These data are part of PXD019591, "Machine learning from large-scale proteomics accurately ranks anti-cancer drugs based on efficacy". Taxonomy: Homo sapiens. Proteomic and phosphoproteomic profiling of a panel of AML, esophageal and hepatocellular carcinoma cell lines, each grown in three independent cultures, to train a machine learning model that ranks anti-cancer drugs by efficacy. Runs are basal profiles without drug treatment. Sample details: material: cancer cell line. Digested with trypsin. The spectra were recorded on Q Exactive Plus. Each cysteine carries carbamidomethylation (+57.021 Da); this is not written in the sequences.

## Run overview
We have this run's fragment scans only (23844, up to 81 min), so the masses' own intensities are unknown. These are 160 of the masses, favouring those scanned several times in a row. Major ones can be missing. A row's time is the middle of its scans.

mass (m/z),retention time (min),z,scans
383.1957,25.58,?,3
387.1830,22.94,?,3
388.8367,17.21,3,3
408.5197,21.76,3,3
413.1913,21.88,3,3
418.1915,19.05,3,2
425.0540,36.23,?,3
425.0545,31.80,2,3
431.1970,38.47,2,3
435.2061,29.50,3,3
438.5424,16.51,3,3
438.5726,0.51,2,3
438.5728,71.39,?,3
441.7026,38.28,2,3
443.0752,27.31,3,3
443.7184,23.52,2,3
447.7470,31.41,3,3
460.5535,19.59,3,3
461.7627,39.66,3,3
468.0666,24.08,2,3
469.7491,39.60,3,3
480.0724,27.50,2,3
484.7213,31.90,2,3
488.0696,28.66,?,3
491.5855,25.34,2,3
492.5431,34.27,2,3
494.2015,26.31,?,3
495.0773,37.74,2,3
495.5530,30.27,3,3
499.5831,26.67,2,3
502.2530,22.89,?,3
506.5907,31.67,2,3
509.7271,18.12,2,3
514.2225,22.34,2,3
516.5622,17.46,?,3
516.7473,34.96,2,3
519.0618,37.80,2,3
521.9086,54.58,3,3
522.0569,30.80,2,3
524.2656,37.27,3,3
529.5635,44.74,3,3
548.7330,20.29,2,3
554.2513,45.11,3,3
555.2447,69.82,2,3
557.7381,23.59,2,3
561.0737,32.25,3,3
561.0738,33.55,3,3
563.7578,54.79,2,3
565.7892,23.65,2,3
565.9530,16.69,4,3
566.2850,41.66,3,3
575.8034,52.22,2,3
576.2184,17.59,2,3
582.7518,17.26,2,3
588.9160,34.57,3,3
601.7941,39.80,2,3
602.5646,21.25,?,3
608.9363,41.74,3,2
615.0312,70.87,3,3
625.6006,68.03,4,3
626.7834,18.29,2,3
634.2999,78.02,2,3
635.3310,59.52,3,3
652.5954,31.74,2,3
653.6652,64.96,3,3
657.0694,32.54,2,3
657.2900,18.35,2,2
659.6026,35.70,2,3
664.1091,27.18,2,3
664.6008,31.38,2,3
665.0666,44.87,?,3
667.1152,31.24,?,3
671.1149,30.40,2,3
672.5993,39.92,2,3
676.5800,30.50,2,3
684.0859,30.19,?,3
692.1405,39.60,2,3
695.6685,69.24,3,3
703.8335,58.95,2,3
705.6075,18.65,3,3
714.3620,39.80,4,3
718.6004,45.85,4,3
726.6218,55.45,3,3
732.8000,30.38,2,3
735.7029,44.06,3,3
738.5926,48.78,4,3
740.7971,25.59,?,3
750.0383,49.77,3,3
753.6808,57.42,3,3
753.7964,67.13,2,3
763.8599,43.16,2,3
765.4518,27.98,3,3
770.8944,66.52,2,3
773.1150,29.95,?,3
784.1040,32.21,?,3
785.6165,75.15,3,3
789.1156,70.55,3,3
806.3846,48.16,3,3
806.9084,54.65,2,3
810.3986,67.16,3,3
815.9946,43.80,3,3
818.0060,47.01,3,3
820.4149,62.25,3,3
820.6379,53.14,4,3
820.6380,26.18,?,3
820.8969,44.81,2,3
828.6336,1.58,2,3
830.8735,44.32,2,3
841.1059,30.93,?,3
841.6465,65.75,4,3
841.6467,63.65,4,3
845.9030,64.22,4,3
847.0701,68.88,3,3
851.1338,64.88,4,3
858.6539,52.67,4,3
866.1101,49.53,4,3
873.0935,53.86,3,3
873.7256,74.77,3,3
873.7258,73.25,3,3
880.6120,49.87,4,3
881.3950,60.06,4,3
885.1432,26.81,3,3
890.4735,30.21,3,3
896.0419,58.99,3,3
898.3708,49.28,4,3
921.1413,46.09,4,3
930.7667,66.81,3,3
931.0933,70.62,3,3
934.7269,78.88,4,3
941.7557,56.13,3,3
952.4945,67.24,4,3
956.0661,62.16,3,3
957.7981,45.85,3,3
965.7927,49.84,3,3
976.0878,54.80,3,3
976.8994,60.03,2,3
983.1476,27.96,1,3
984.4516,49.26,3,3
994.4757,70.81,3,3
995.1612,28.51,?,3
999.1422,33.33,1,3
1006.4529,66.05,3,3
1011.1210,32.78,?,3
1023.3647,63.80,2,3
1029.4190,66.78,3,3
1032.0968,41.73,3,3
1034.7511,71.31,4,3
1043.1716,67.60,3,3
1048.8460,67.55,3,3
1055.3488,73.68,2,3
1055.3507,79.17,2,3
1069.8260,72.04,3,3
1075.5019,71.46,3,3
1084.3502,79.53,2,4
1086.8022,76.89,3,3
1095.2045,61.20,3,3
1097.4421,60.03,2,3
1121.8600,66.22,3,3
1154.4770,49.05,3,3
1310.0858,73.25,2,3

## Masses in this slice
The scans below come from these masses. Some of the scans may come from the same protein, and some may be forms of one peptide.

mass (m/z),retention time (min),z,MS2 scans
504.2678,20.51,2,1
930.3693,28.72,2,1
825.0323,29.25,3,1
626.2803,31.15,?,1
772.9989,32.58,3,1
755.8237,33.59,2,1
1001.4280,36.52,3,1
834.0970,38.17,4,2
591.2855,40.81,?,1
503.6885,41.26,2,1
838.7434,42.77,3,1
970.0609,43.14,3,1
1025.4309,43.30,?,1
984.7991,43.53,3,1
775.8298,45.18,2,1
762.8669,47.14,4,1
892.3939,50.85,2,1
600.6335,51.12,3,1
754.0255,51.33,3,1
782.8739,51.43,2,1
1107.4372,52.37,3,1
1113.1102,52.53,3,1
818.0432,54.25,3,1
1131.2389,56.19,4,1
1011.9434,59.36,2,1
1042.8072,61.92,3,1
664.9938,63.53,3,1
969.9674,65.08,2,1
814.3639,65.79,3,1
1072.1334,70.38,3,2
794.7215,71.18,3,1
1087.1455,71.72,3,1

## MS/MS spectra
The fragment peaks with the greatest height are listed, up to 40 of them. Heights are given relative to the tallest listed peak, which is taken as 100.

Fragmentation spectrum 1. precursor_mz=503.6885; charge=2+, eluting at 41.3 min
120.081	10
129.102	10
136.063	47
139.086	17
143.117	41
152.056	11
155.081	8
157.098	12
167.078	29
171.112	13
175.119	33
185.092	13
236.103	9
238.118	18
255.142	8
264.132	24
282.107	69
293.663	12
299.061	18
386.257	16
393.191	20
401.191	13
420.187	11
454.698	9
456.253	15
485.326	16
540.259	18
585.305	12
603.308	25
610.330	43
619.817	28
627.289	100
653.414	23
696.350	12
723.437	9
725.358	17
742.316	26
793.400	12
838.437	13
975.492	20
Best candidate: S(+79.97)PDSFSMR [near certain]
Assignments: y1 at 175.119; y3 at 393.191; y4 at 540.259; y5 at 627.289; y6 at 742.316; y7++ at 420.187; b2-H3PO4 at 167.078; b3-H3PO4 at 282.107; prec-H3PO4++ at 454.698; F immonium at 120.081

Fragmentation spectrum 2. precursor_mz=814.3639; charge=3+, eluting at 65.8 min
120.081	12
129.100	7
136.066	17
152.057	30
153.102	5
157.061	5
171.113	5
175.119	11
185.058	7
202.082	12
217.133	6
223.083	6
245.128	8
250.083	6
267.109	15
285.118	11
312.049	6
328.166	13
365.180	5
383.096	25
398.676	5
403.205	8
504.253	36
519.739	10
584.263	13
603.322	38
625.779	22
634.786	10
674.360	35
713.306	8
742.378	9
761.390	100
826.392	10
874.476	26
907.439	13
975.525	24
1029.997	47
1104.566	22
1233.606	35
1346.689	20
Best candidate: NST(+79.97)PFMAEHLEETLSAVTNNR [very likely]
Assignments: y1 at 175.119; y3 at 403.205; y4 at 504.253; y5 at 603.322; y6 at 674.360; y7 at 761.390; y8 at 874.476; y9 at 975.525; y10 at 1104.566; y11 at 1233.606; y12 at 1346.689; y13++ at 742.378; y18++ at 1029.997; b2 at 202.082; b3 at 383.096; b2-NH3 at 185.058; b3-H3PO4 at 285.118; internal AV at 171.113; internal PF-CO at 217.133; internal PF at 245.128; internal EH at 267.109; internal PFMAEH at 713.306; F immonium at 120.081

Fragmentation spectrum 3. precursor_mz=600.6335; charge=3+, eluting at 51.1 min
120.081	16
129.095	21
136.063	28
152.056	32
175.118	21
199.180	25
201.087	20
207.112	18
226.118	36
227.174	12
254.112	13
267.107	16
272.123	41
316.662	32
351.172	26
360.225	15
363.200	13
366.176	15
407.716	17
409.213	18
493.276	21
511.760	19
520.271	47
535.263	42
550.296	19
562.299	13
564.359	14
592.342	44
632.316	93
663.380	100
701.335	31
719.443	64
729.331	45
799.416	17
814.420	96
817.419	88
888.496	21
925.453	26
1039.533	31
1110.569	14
Best candidate: LLEHVAPQLS(+79.97)PSCLR [near certain]
Assignments: y1 at 175.118; y4 at 535.263; y5 at 632.316; y5++ at 316.662; b2 at 227.174; b4 at 493.276; b5 at 592.342; b6 at 663.380; b8 at 888.496; y6-H3PO4 at 701.335; y6-H3PO4++ at 351.172; y7-H3PO4 at 814.420; y7-H3PO4++ at 407.716; y9-H3PO4 at 1039.533; y9-H3PO4++ at 520.271; y10-H3PO4 at 1110.569; a2 at 199.180; internal PQ at 226.118; internal EH at 267.107; internal EHV at 366.176

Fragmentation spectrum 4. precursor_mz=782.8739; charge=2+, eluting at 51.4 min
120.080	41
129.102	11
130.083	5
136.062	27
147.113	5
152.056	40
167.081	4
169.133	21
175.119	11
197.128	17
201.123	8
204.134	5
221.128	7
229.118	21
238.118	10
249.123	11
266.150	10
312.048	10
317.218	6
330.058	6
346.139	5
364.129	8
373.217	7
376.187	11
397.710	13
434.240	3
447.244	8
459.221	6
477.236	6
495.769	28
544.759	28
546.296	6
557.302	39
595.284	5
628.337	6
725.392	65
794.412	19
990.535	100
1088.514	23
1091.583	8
Best candidate: IDFTPVS(+79.97)PAPSPTR [near certain]
Assignments: y1 at 175.119; y3 at 373.217; y5 at 557.302; y6 at 628.337; y7 at 725.392; y10 at 1088.514; y10++ at 544.759; y11++ at 595.284; b2 at 229.118; b3 at 376.187; b4 at 477.236; y8-H3PO4 at 794.412; y8-H3PO4++ at 397.710; y9-H3PO4++ at 447.244; y10-H3PO4 at 990.535; y10-H3PO4++ at 495.769; y11-H3PO4 at 1091.583; y11-H3PO4++ at 546.296; b4-H2O at 459.221; a2 at 201.123; internal PV-CO at 169.133; internal PV at 197.128; internal FT-CO at 221.128; internal FT at 249.123; internal PAP at 266.150; internal PVS(+79.97) at 364.129; F immonium at 120.080

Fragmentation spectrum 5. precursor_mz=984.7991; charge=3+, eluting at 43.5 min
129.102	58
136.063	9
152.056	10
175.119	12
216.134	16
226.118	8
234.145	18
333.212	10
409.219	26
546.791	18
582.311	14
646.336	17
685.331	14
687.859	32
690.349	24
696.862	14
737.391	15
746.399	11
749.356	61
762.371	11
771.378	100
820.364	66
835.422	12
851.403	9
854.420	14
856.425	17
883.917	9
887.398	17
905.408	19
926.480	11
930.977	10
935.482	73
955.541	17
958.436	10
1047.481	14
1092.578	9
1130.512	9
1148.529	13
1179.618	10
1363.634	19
Best candidate: KNQTALDALHAQTVSQTAASS(+79.97)PQDAYR [likely] or KNQTALDALHAQTVSQTAAS(+79.97)SPQDAYR [long shot]
Positional isomers that this scan does not fully resolve.
Assignments (best match): y1 at 175.119; y3 at 409.219; y6 at 749.356; b10 at 1092.578; b10++ at 546.791; b11++ at 582.311; b12++ at 646.336; b13++ at 696.862; b14++ at 746.399; y8-H3PO4 at 905.408; y10-H3PO4 at 1047.481; y11-H3PO4 at 1148.529; b2-NH3 at 226.118; b13-H2O++ at 687.859; b14-H2O++ at 737.391; b18-H2O++ at 930.977

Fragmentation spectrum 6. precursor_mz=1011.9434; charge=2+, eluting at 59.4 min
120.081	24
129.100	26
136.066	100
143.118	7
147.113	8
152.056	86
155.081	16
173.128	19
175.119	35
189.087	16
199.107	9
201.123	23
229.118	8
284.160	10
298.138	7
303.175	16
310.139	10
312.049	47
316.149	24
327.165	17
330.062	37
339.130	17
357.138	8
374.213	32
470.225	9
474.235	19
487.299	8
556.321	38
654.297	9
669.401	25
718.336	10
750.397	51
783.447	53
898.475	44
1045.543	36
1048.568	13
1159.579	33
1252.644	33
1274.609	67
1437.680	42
Best candidate: not identified

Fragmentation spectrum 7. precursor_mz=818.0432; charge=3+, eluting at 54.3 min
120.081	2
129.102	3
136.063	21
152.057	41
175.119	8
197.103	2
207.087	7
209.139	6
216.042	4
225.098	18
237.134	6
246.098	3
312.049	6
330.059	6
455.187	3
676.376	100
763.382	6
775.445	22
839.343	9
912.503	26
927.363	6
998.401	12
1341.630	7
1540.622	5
Best candidate: HSTELEDDAIY(+79.97)SVHVPAGLYR [likely] or HSTELEDDAIYS(+79.97)VHVPAGLYR [long shot]
Positional isomers that this scan does not fully resolve.
Assignments (best match): y1 at 175.119; y6 at 676.376; y7 at 775.445; y8 at 912.503; y11 at 1341.630; y13++ at 763.382; b2 at 225.098; b4 at 455.187; b8 at 927.363; b9 at 998.401; b13 at 1540.622; b14++ at 839.343; b2-H2O at 207.087; a2 at 197.103; internal VH-CO at 209.139; internal VH at 237.134; Y(ph) immonium at 216.042

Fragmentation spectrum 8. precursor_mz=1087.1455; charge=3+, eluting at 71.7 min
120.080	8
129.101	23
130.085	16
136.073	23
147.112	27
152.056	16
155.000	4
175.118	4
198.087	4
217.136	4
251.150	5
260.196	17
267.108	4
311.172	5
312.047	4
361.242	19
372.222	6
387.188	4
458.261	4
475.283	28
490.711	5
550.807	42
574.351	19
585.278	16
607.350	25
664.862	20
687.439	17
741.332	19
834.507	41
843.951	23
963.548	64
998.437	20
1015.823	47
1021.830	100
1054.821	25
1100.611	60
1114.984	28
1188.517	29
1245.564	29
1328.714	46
Best candidate: MLS(+79.97)RDSSQEY(+79.97)TDSTGIDLHEFLVNTLK [long shot] or MLS(+79.97)RDSS(+79.97)QEYTDSTGIDLHEFLVNTLK [long shot] or MLS(+79.97)RDS(+79.97)SQEYTDSTGIDLHEFLVNTLK [long shot] or MLS(+79.97)RDSSQEYT(+79.97)DSTGIDLHEFLVNTLK [long shot]
Positional isomers that this scan does not fully resolve.
Assignments (best match): y1 at 147.112; y2 at 260.196; y3 at 361.242; y4 at 475.283; y5 at 574.351; y6 at 687.439; y7 at 834.507; y8 at 963.548; y9 at 1100.611; y9++ at 550.807; y10++ at 607.350; y11 at 1328.714; y11++ at 664.862; y15++ at 843.951; y21++ at 1245.564; y1-H2O at 129.101; y1-NH3 at 130.085; y4-NH3 at 458.261; b5-H3PO4 at 585.278; a2 at 217.136; internal LH at 251.150; internal HE at 267.108; internal TGID at 387.188; F immonium at 120.080; Y immonium at 136.073

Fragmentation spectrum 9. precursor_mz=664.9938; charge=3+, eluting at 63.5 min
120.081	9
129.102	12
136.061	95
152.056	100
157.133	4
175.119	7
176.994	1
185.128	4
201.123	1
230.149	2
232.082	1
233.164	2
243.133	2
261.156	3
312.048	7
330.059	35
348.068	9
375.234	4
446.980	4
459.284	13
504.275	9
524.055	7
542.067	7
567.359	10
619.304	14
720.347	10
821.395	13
Best candidate: KLFIGGLS(+79.97)FETTDESLR [very likely]
Assignments: y1 at 175.119; y3 at 375.234; y4 at 504.275; y5 at 619.304; y6 at 720.347; y7 at 821.395; F immonium at 120.081

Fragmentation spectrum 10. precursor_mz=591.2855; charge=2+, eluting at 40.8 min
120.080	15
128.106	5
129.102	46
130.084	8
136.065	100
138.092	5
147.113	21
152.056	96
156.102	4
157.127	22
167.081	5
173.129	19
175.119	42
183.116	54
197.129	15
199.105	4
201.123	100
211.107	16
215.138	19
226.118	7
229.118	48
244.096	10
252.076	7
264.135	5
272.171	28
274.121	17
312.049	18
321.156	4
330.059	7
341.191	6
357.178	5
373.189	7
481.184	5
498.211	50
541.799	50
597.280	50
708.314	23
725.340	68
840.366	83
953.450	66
Best candidate: EVLDQVCYR [near certain]
Assignments: y1 at 175.119; y3 at 498.211; y4 at 597.280; y5 at 725.340; y6 at 840.366; y7 at 953.450; b2 at 229.118; y2-NH3 at 321.156; y3-NH3 at 481.184; y5-NH3 at 708.314; b2-H2O at 211.107; a2 at 201.123; internal LDQ at 357.178

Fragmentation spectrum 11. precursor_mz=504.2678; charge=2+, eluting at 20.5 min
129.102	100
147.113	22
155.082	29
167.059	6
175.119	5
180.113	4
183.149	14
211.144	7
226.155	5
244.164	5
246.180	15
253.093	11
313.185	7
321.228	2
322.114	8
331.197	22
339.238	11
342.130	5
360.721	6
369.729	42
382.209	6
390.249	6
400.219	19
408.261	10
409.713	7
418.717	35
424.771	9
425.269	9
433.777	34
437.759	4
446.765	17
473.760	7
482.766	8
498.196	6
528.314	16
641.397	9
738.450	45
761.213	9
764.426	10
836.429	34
Best candidate: no confident match

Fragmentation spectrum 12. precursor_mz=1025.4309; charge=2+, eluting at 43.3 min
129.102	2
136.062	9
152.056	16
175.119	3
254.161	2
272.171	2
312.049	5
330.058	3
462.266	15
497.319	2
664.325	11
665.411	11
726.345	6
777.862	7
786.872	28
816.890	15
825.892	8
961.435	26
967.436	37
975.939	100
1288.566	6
Best candidate: YSEPRPWS(+79.97)STDSDSSLR [likely] or YSEPRPWSS(+79.97)TDSDSSLR [long shot] or YSEPRPWSST(+79.97)DSDSSLR [long shot]
Positional isomers that this scan does not fully resolve.
Assignments (best match): y1 at 175.119; y4 at 462.266; y6 at 664.325; y9 at 967.436; y14-H3PO4++ at 786.872; b11-H3PO4 at 1288.566

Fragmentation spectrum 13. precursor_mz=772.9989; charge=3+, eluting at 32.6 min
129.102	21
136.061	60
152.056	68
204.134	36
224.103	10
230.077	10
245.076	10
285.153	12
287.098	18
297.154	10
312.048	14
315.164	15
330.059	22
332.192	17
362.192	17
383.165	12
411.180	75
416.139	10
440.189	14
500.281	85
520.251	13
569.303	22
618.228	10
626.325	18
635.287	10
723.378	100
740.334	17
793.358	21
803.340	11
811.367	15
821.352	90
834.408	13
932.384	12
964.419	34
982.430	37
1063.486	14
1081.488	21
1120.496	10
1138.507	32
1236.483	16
Best candidate: SAGGGAGPGGAAGGGVGGGDEPGS(+79.97)PAQGK [very likely]
Assignments: y2 at 204.134; y3 at 332.192; y5 at 500.281; y8 at 821.352; y8++ at 411.180; y13 at 1236.483; b11 at 740.334; b12 at 811.367; b15 at 982.430; y1-H2O at 129.102; y3-NH3 at 315.164; y6-H3PO4 at 569.303; y6-H3PO4++ at 285.153; y7-H3PO4 at 626.325; y8-H3PO4 at 723.378; y8-H2O at 803.340; y8-H3PO4++ at 362.192; y9-H2O at 932.384; b6-H2O at 383.165; b7-H2O at 440.189; b12-H2O at 793.358; b15-H2O at 964.419; b16-H2O at 1063.486; internal GGD at 230.077; internal DE at 245.076; internal GGGD at 287.098; internal PAQ at 297.154; internal PGS(+79.97)PAQ at 618.228

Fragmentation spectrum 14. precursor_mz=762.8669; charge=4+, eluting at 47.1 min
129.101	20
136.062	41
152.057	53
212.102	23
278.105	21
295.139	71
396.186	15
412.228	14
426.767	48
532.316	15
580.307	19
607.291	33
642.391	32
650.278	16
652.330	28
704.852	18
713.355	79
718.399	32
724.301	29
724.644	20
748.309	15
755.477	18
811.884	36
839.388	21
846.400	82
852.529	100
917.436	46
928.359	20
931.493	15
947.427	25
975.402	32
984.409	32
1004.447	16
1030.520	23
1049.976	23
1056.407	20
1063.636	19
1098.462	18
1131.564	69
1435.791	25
Best candidate: S(+79.97)RSVMTGEQMAAFHPSSTPNPLERPIK [toss-up] or SRS(+79.97)VMTGEQMAAFHPSSTPNPLERPIK [long shot] or SRSVMT(+79.97)GEQMAAFHPSSTPNPLERPIK [long shot]
Positional isomers that this scan does not fully resolve.
Assignments (best match): y5 at 642.391; y6 at 755.477; y7 at 852.529; y7++ at 426.767; y9++ at 532.316; y13 at 1435.791; y13++ at 718.399; y17++ at 931.493; b8 at 928.359; b9 at 1056.407; y1-H2O at 129.101; b4-H3PO4 at 412.228; b18-H2O++ at 984.409; b20-H3PO4++ at 1049.976

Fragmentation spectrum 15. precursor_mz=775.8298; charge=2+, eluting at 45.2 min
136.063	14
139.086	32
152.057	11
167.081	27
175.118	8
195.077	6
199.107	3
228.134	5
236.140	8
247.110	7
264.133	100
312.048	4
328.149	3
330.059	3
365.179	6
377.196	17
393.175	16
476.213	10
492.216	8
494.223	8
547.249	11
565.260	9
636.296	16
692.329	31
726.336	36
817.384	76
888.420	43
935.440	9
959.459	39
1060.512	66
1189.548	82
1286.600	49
Best candidate: S(+79.97)PPETAAPVEDMAR [near certain]
Assignments: y1 at 175.118; y3 at 377.196; y7 at 817.384; y8 at 888.420; y9 at 959.459; y10 at 1060.512; y11 at 1189.548; y12 at 1286.600; y13++ at 692.329; b2-H3PO4 at 167.081; b3-H3PO4 at 264.133; b4-H3PO4 at 393.175; b5-H3PO4 at 494.223; b6-H3PO4 at 565.260; b7-H3PO4 at 636.296; internal PET at 328.149

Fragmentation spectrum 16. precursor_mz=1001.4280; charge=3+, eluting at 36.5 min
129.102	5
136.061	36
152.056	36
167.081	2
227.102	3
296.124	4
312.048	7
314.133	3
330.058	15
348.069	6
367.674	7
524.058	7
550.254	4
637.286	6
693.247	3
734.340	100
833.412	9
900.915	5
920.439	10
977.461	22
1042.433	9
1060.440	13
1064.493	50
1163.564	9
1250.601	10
Best candidate: EDKSPSEESAPTTS(+79.97)PESVSGSVPSSGSSGR [likely] or EDKSPSEESAPTT(+79.97)SPESVSGSVPSSGSSGR [long shot] or EDKSPSEESAPT(+79.97)TSPESVSGSVPSSGSSGR [long shot]
Positional isomers that this scan does not fully resolve.
Assignments (best match): y6 at 550.254; y7 at 637.286; y8 at 734.340; y8++ at 367.674; y9 at 833.412; y10 at 920.439; y11 at 977.461; y12 at 1064.493; y13 at 1163.564; y14 at 1250.601; b10 at 1060.440; b6-NH3++ at 314.133; b10-H2O at 1042.433; internal PE at 227.102; internal PTTS(+79.97)PE at 693.247

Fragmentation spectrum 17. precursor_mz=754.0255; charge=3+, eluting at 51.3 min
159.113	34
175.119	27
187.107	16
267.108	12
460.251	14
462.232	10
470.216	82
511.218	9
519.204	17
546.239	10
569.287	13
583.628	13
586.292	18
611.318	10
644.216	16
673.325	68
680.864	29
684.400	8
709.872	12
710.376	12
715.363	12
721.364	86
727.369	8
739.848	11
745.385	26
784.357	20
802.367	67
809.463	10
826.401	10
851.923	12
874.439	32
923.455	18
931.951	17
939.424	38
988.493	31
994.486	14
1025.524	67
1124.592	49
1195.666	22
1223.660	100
Best candidate: SVIDLRPEDVVHESGS(+79.97)LGDR [very likely]
Assignments: y1 at 175.119; y4 at 460.251; y9++ at 519.204; b2 at 187.107; b6 at 684.400; b9 at 1025.524; b10 at 1124.592; b11 at 1223.660; b12++ at 680.864; b13++ at 745.385; y6-H3PO4 at 586.292; y7-H3PO4 at 673.325; y8-H3PO4 at 802.367; y9-H3PO4 at 939.424; y9-H3PO4++ at 470.216; y11-H3PO4++ at 569.287; y14-H3PO4++ at 739.848; y16-H3PO4++ at 874.439; y17-H3PO4++ at 931.951; y18-H3PO4++ at 988.493; b16-H3PO4++ at 851.923; b19-H3PO4++ at 994.486; a2 at 159.113; a11 at 1195.666; prec-H3PO4+++ at 721.364; internal HE at 267.108

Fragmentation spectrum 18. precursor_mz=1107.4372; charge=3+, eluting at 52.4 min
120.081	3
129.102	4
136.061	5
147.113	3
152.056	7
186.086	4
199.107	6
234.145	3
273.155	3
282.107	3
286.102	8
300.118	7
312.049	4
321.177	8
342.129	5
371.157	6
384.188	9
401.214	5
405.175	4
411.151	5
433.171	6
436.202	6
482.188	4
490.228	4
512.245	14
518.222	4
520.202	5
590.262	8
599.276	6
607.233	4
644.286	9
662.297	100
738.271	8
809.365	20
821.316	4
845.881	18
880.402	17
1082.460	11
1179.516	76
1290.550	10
Best candidate: TDSFSSMTSDSDTTS(+79.97)PTGQQPSDAFPEDSSK [long shot] or TDS(+79.97)FSSMTSDSDTTSPTGQQPSDAFPEDSSK [long shot] or TDSFSSMTS(+79.97)DSDTTSPTGQQPSDAFPEDSSK [long shot] or TDSFSSMTSDS(+79.97)DTTSPTGQQPSDAFPEDSSK [long shot]
Positional isomers that this scan does not fully resolve.
Assignments (best match): y1 at 147.113; y2 at 234.145; y3 at 321.177; y4 at 436.202; y6 at 662.297; y7 at 809.365; y8 at 880.402; y10 at 1082.460; y11 at 1179.516; y11++ at 590.262; y16++ at 845.881; y1-H2O at 129.102; y6-H2O at 644.286; y12-NH3 at 1290.550; b3-H2O at 286.102; b4-H2O at 433.171; b5-H2O at 520.202; b6-H2O at 607.233; b7-H2O at 738.271; internal GQ at 186.086; internal PT at 199.107; internal PSD-H2O at 282.107; internal PSD at 300.118; internal PED at 342.129; internal PSDA at 371.157; internal PTGQ at 384.188; internal PTGQQ at 512.245; internal PSDAF at 518.222; F immonium at 120.081

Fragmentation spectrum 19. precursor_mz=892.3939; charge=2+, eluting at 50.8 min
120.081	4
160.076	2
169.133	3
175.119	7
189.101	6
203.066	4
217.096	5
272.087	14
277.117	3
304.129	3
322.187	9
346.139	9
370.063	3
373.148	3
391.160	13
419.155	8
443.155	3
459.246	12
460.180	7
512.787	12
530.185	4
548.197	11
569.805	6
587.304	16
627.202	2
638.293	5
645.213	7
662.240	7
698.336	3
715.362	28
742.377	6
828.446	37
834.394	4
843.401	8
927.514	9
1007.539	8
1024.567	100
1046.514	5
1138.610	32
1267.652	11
Best candidate: SDS(+79.97)FENPVLQQHFR [near certain]
Assignments: y1 at 175.119; y2 at 322.187; y3 at 459.246; y4 at 587.304; y5 at 715.362; y6 at 828.446; y7 at 927.514; y8 at 1024.567; y8++ at 512.787; y9 at 1138.610; y9++ at 569.805; y10 at 1267.652; b2 at 203.066; b3 at 370.063; y5-NH3 at 698.336; y8-NH3 at 1007.539; y12-H3PO4++ at 742.377; b3-H3PO4 at 272.087; b4-H3PO4 at 419.155; b5-H3PO4 at 548.197; b6-H3PO4 at 662.240; prec-H3PO4++ at 843.401; internal FE at 277.117; internal FEN-H2O at 373.148; internal FEN at 391.160; F immonium at 120.081

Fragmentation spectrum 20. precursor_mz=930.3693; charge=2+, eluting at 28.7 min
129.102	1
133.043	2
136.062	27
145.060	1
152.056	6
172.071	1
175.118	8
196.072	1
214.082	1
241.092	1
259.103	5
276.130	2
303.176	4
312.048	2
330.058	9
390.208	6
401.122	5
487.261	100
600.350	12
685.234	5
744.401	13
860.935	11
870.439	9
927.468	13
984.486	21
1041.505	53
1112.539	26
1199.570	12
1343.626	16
Best candidate: GGGSCSGSAGGGGS(+79.97)GSLPSQR [very likely]
Assignments: y1 at 175.118; y2 at 303.176; y3 at 390.208; y4 at 487.261; y5 at 600.350; y7 at 744.401; b3 at 172.071; b4 at 259.103; y9-H3PO4 at 870.439; y10-H3PO4 at 927.468; y11-H3PO4 at 984.486; y12-H3PO4 at 1041.505; y13-H3PO4 at 1112.539; y14-H3PO4 at 1199.570; y16-H3PO4 at 1343.626; b4-H2O at 241.092; b5-H2O at 401.122; internal GS at 145.060; C(cam) immonium at 133.043

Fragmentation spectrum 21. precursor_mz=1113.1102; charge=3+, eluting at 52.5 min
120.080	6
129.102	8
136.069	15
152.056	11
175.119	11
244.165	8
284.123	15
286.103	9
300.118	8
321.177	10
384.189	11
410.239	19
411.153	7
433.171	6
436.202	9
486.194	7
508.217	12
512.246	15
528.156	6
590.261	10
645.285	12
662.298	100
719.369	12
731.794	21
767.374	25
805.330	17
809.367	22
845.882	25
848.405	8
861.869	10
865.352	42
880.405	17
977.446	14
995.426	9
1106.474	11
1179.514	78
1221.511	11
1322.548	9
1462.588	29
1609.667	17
Best candidate: TDSFSSM(+15.99)TSDSDTTS(+79.97)PTGQQPSDAFPEDSSK via the M+1 peak [long shot] or TDSFSS(+79.97)M(+15.99)TSDSDTTSPTGQQPSDAFPEDSSK via the M+1 peak [long shot] or TDSFSSM(+15.99)TS(+79.97)DSDTTSPTGQQPSDAFPEDSSK via the M+1 peak [long shot] or TDS(+79.97)FSSM(+15.99)TSDSDTTSPTGQQPSDAFPEDSSK via the M+1 peak [long shot]
Positional isomers that this scan does not fully resolve.
Assignments (best match): y3 at 321.177; y4 at 436.202; y6 at 662.298; y7 at 809.367; y8 at 880.405; y9 at 995.426; y11 at 1179.514; y11++ at 590.261; y16++ at 845.882; y1-H2O at 129.102; b3-H2O at 286.103; b4-H2O at 433.171; internal PSD at 300.118; internal PTGQ at 384.189; internal PTGQQ at 512.246; F immonium at 120.080

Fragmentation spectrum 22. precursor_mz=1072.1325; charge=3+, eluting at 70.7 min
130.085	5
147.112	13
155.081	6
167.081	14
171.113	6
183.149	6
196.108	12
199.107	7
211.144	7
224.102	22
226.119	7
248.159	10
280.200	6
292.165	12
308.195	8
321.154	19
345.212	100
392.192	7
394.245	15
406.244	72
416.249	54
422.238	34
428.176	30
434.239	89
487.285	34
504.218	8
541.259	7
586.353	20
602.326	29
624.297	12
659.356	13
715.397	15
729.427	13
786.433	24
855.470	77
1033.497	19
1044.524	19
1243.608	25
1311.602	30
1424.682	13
Best candidate: GS(+79.97)PPLPAGPVPSQDITLS(+79.97)S(+79.97)EEEAEVAAPTK [long shot] or GS(+79.97)PPLPAGPVPS(+79.97)QDITLS(+79.97)SEEEAEVAAPTK [long shot] or GS(+79.97)PPLPAGPVPSQDIT(+79.97)LS(+79.97)SEEEAEVAAPTK [long shot] or GS(+79.97)PPLPAGPVPSQDIT(+79.97)LSS(+79.97)EEEAEVAAPTK [long shot]
Positional isomers that this scan does not fully resolve.
Assignments (best match): y1 at 147.112; y2 at 248.159; y3 at 345.212; y4 at 416.249; y5 at 487.285; y6 at 586.353; y7 at 715.397; y8 at 786.433; y10 at 1044.524; y1-NH3 at 130.085; b3-H3PO4 at 224.102; b4-H3PO4 at 321.154; b5-H3PO4 at 434.239; b7-H3PO4 at 602.326; b10-H3PO4 at 855.470; internal GP at 155.081; internal VA at 171.113; internal PL-CO at 183.149; internal PT at 199.107; internal PL at 211.144; internal PAG at 226.119; internal PPL at 308.195; internal PAGPV at 422.238; internal PSQD at 428.176; internal PSQDI at 541.259; internal PVPSQD at 624.297

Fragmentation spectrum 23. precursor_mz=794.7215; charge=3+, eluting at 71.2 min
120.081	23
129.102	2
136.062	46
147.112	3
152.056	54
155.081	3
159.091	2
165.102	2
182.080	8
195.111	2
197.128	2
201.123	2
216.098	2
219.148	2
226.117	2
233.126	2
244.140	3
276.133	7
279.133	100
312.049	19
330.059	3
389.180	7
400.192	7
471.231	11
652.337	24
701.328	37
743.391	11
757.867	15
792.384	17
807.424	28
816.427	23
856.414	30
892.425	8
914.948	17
Best candidate: RSSS(+79.97)APLIHGLSDLSQVFQPY [toss-up] or RSS(+79.97)SAPLIHGLSDLSQVFQPY [toss-up] or RS(+79.97)SSAPLIHGLSDLSQVFQPY [long shot]
Positional isomers that this scan does not fully resolve.
Assignments (best match): y1 at 182.080; y2 at 279.133; b2 at 244.140; b8 at 892.425; b13++ at 701.328; b14++ at 757.867; b17++ at 914.948; y3-H2O at 389.180; b4-H3PO4 at 400.192; b5-H3PO4 at 471.231; b13-H3PO4++ at 652.337; b15-H2O++ at 792.384; b16-H3PO4++ at 816.427; b16-H2O++ at 856.414; internal LS at 201.123; internal SQ at 216.098; internal QP at 226.117; internal FQ at 276.133; F immonium at 120.081

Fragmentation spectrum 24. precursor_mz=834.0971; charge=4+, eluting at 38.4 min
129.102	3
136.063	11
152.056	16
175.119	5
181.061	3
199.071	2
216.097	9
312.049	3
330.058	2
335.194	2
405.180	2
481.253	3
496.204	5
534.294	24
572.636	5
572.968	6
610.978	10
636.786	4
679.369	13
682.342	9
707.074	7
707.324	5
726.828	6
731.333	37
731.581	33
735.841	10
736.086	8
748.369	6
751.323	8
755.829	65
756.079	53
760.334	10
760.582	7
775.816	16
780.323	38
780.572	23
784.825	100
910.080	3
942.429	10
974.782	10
Best candidate: unknown

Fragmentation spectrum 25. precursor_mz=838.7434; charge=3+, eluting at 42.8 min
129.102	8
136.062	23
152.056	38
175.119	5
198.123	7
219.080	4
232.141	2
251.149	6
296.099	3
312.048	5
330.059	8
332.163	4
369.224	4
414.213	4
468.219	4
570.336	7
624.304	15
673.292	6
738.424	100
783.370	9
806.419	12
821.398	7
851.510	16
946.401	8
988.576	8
Best candidate: KS(+79.97)PTM(+15.99)EQAVQTASAHLPAPAAVGR [very likely]
Assignments: y1 at 175.119; y2 at 232.141; y6 at 570.336; y8 at 738.424; y9 at 851.510; y10 at 988.576; b2 at 296.099; b2-H3PO4 at 198.123; b15-H3PO4++ at 783.370; internal HL at 251.149

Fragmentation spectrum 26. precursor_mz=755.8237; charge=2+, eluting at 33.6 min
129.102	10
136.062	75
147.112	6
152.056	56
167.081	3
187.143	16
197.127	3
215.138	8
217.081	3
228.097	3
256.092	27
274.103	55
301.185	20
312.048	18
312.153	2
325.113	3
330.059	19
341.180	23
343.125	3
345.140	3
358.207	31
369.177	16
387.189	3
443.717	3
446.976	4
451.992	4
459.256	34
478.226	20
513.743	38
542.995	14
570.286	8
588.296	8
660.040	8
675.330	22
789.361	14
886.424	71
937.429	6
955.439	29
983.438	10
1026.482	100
Best candidate: GDTLAS(+79.97)PNSETGPGK [near certain]
Assignments: y1 at 147.112; y3 at 301.185; y4 at 358.207; y5 at 459.256; y6 at 588.296; y7 at 675.330; y8 at 789.361; y9 at 886.424; y9++ at 443.717; b3 at 274.103; b4 at 387.189; y1-H2O at 129.102; y4-NH3 at 341.180; y6-H2O at 570.286; y10-H3PO4 at 955.439; y10-H3PO4++ at 478.226; y11-H3PO4 at 1026.482; y11-H3PO4++ at 513.743; b3-H2O at 256.092; b4-H2O at 369.177; internal TL-CO at 187.143; internal TL-H2O at 197.127; internal TL at 215.138; internal DT at 217.081

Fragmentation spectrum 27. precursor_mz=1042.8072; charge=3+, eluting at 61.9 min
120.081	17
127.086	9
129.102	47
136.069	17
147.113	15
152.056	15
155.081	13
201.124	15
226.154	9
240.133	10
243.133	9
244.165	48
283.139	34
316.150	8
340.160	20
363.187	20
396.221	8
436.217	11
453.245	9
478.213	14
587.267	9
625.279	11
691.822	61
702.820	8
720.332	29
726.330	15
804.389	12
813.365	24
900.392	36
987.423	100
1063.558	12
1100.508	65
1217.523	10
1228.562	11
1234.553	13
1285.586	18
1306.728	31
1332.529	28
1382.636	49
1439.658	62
Best candidate: KIS(+79.97)ENSYSLDDLEIGPGQLSSSTFDSEK [toss-up] or KISENS(+79.97)YSLDDLEIGPGQLSSSTFDSEK [toss-up]
Positional isomers that this scan does not fully resolve.
Assignments (best match): y1 at 147.113; y3 at 363.187; y4 at 478.213; y5 at 625.279; y6 at 726.330; y7 at 813.365; y8 at 900.392; y9 at 987.423; y10 at 1100.508; y11 at 1228.562; y12 at 1285.586; y13 at 1382.636; y13++ at 691.822; y14 at 1439.658; y14++ at 720.332; b11 at 1332.529; y1-H2O at 129.102; b7-H3PO4 at 804.389; b11-H3PO4 at 1234.553; internal GP-CO at 127.086; internal GP at 155.081; internal SL at 201.124; internal LE at 243.133; internal PGQ at 283.139; internal SLD at 316.150; internal GPGQ at 340.160; internal PGQL at 396.221; F immonium at 120.081

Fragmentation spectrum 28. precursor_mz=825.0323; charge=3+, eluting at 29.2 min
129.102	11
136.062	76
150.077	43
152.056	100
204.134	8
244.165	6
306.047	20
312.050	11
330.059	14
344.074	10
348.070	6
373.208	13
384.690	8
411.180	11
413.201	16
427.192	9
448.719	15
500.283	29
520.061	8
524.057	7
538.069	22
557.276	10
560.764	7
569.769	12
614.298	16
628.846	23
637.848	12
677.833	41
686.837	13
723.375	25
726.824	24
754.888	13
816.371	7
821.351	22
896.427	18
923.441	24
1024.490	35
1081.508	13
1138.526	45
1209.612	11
Compared with scan 13, this peptide measures about 156.10 Da heavier. Recurring here: scan 13's y2, y5, y8 and y8++. Moved by the same mass: scan 13's b11 to 896.427 (b12 here), b15 to 1138.526 (b16 here).
Best candidate: RSAGGGAGPGGAAGGGVGGGDEPGS(+79.97)PAQGK [very likely]
Assignments: y2 at 204.134; y5 at 500.283; y8 at 821.351; y8++ at 411.180; b7 at 557.276; b8 at 614.298; b10++ at 384.690; b11++ at 413.201; b12 at 896.427; b12++ at 448.719; b14 at 1024.490; b15 at 1081.508; b16 at 1138.526; b16++ at 569.769; y1-H2O at 129.102; y8-H3PO4 at 723.375; b16-H2O++ at 560.764

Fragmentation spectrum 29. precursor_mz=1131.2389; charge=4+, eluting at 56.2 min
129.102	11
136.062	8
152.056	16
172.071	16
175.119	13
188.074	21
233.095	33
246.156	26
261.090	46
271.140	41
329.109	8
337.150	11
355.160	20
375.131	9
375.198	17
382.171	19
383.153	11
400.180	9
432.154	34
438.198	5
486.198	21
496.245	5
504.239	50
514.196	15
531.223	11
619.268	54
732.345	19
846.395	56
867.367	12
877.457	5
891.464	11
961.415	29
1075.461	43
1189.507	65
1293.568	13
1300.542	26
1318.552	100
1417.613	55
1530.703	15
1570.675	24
Best candidate: MENGVLGNALEGVHVEEEEGEKT(+79.97)EDESLVENNDNIDEEAR [toss-up] or MENGVLGNALEGVHVEEEEGEKTEDES(+79.97)LVENNDNIDEEAR [long shot]
Positional isomers that this scan does not fully resolve.
Assignments (best match): y1 at 175.119; y2 at 246.156; y3 at 375.198; y4 at 504.239; y5 at 619.268; y6 at 732.345; y7 at 846.395; y8 at 961.415; y9 at 1075.461; y10 at 1189.507; y11 at 1318.552; y12 at 1417.613; y13 at 1530.703; b2 at 261.090; b3 at 375.131; b4 at 432.154; b5 at 531.223; y11-H2O at 1300.542; y27-H3PO4++ at 1570.675; b5-NH3 at 514.196; a2 at 233.095; internal NG at 172.071; internal NGV at 271.140; internal ENGV at 400.180

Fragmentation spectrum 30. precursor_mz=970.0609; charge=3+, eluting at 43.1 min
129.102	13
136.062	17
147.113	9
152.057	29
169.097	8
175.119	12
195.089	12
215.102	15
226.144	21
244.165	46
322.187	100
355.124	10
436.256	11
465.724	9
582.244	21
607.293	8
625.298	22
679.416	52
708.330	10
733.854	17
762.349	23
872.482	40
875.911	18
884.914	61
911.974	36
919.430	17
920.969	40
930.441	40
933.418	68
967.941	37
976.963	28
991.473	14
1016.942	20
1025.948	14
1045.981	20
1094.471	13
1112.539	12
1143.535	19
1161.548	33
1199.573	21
Best candidate: VDSSTNSS(+79.97)PSPQQSESLS(+79.97)PAHTSDFR [toss-up] or VDSS(+79.97)TNSSPSPQQSESLS(+79.97)PAHTSDFR [long shot] or VDSSTNS(+79.97)SPSPQQSESLS(+79.97)PAHTSDFR [long shot] or VDS(+79.97)STNSSPSPQQSESLS(+79.97)PAHTSDFR [long shot]
Positional isomers that this scan does not fully resolve.
Assignments (best match): y1 at 175.119; y2 at 322.187; y5 at 625.298; y6 at 762.349; y8 at 930.441; y8++ at 465.724; y18++ at 1025.948; b2 at 215.102; y10-H3PO4 at 1112.539; y11-H3PO4 at 1199.573; y13-H3PO4++ at 708.330; y16-H3PO4++ at 884.914; y18-H3PO4++ at 976.963; y18-H2O++ at 1016.942

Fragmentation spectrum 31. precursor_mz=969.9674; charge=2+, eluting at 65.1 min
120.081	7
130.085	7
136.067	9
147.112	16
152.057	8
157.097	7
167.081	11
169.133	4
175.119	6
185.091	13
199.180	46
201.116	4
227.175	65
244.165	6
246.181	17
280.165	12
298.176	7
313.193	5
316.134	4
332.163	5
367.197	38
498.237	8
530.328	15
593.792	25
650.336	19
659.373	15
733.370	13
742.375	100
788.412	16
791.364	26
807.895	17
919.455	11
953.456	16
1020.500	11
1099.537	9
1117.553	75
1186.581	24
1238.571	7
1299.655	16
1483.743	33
Best candidate: ILMPSLS(+79.97)PTMEEGNIVK [near certain]
Assignments: y1 at 147.112; y2 at 246.181; y5 at 530.328; y6 at 659.373; y7 at 788.412; y8 at 919.455; y10 at 1117.553; y14++ at 791.364; b2 at 227.175; y1-NH3 at 130.085; y10-H2O at 1099.537; y11-H3PO4 at 1186.581; y11-H3PO4++ at 593.792; y12-H3PO4 at 1299.655; y12-H3PO4++ at 650.336; y14-H3PO4 at 1483.743; y14-H3PO4++ at 742.375; y15-H3PO4++ at 807.895; a2 at 199.180; internal PS-CO at 157.097; internal PS-H2O at 167.081; internal PS at 185.091; internal PSL-H2O at 280.165; internal PSL at 298.176; internal MPS at 316.134

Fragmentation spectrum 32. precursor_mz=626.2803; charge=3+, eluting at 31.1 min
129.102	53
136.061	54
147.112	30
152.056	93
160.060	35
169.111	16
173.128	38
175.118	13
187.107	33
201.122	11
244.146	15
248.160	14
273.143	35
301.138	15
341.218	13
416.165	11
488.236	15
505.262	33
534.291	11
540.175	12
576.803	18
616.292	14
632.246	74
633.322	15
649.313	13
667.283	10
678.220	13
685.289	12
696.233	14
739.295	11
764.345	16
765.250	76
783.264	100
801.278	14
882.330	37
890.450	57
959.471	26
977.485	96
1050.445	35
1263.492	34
Best candidate: RS(+79.97)TDSSSVSGSLQQETK [toss-up] or RST(+79.97)DSSSVSGSLQQETK [long shot] or RSTDS(+79.97)SSVSGSLQQETK [long shot]
Positional isomers that this scan does not fully resolve.
Assignments (best match): y1 at 147.112; y2 at 248.160; y4 at 505.262; y5 at 633.322; y8 at 890.450; y9 at 977.485; b4 at 540.175; b7 at 801.278; y1-H2O at 129.102; y4-NH3 at 488.236; y5-NH3 at 616.292; y9-H2O at 959.471; b6-H2O at 696.233; b7-H2O at 783.264; b8-H2O at 882.330

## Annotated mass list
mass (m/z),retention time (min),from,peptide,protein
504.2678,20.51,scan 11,unlabelled,-
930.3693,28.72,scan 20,GGGSCSGSAGGGGS(+79.97)GSLPSQR,CASC3
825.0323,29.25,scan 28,RSAGGGAGPGGAAGGGVGGGDEPGS(+79.97)PAQGK,TWIST1
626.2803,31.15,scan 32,RS(+79.97)TDSSSVSGSLQQETK (site uncertain),CAAP1
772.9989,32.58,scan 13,SAGGGAGPGGAAGGGVGGGDEPGS(+79.97)PAQGK,TWIST1
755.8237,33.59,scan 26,GDTLAS(+79.97)PNSETGPGK,ARHGAP25
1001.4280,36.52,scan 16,EDKSPSEESAPTTS(+79.97)PESVSGSVPSSGSSGR (site uncertain),RAD23A
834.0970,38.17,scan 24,unlabelled,-
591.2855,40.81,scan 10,EVLDQVCYR,SF3A1
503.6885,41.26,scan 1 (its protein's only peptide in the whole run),S(+79.97)PDSFSMR,RPGR (rests on one peptide)
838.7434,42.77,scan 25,KS(+79.97)PTM(+15.99)EQAVQTASAHLPAPAAVGR,LSM14A
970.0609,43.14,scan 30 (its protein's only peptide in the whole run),VDSSTNSS(+79.97)PSPQQSESLS(+79.97)PAHTSDFR (only a guess),"BCL7B, if the peptide is right (rests on one peptide)"
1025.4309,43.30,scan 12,YSEPRPWS(+79.97)STDSDSSLR (site uncertain),R3HDM1
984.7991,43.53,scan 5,KNQTALDALHAQTVSQTAASS(+79.97)PQDAYR (site uncertain),DOT1L
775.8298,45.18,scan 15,S(+79.97)PPETAAPVEDMAR,SH3BP1 (or a close relative)
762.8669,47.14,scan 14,S(+79.97)RSVMTGEQMAAFHPSSTPNPLERPIK (site uncertain),ARHGAP25
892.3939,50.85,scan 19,SDS(+79.97)FENPVLQQHFR,XRCC6
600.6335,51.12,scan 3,LLEHVAPQLS(+79.97)PSCLR,SIPA1
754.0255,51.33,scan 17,SVIDLRPEDVVHESGS(+79.97)LGDR,SYTL4
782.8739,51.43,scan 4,IDFTPVS(+79.97)PAPSPTR,PABIR2
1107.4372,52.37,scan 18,TDSFSSMTSDSDTTS(+79.97)PTGQQPSDAFPEDSSK (only a guess),"ARHGAP25, if the peptide is right"
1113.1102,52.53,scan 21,TDSFSSM(+15.99)TSDSDTTS(+79.97)PTGQQPSDAFPEDSSK via the M+1 peak (only a guess),"ARHGAP25, if the peptide is right"
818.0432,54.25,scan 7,HSTELEDDAIY(+79.97)SVHVPAGLYR (site uncertain),GIT1
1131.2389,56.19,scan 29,MENGVLGNALEGVHVEEEEGEKT(+79.97)EDESLVENNDNIDEEAR (site uncertain),NASP
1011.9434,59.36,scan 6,unlabelled,-
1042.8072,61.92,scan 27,KIS(+79.97)ENSYSLDDLEIGPGQLSSSTFDSEK (site uncertain),LIMA1
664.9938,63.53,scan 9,KLFIGGLS(+79.97)FETTDESLR,HNRNPA1 (or a close relative)
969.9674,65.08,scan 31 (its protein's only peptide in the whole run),ILMPSLS(+79.97)PTMEEGNIVK,PDHX (rests on one peptide)
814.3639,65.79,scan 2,NST(+79.97)PFMAEHLEETLSAVTNNR,EIF4ENIF1
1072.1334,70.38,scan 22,GS(+79.97)PPLPAGPVPSQDITLS(+79.97)S(+79.97)EEEAEVAAPTK (only a guess),"RABL6, if the peptide is right"
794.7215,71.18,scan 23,RSSS(+79.97)APLIHGLSDLSQVFQPY (site uncertain),PABIR2
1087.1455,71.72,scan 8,MLS(+79.97)RDSSQEY(+79.97)TDSTGIDLHEFLVNTLK (only a guess),"R3HDM1 (or a close relative), if the peptide is right"

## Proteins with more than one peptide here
- Scans 4 and 23: 2 peptides of PABIR family member 2 (PABIR2, Q7Z309). These scans cover residues 22-42 and 109-122 of its 247 residues.
- Scans 13 and 28: 2 peptides of Twist-related protein 1 (TWIST1, Q15672). These scans cover residues 44-73 of its 202 residues.
- Scans 14 and 26: 2 peptides of Rho GTPase-activating protein 25 (ARHGAP25, P42331). These scans cover residues 23-49 and 528-542 of its 645 residues. Scans 18 and 21 may belong here too.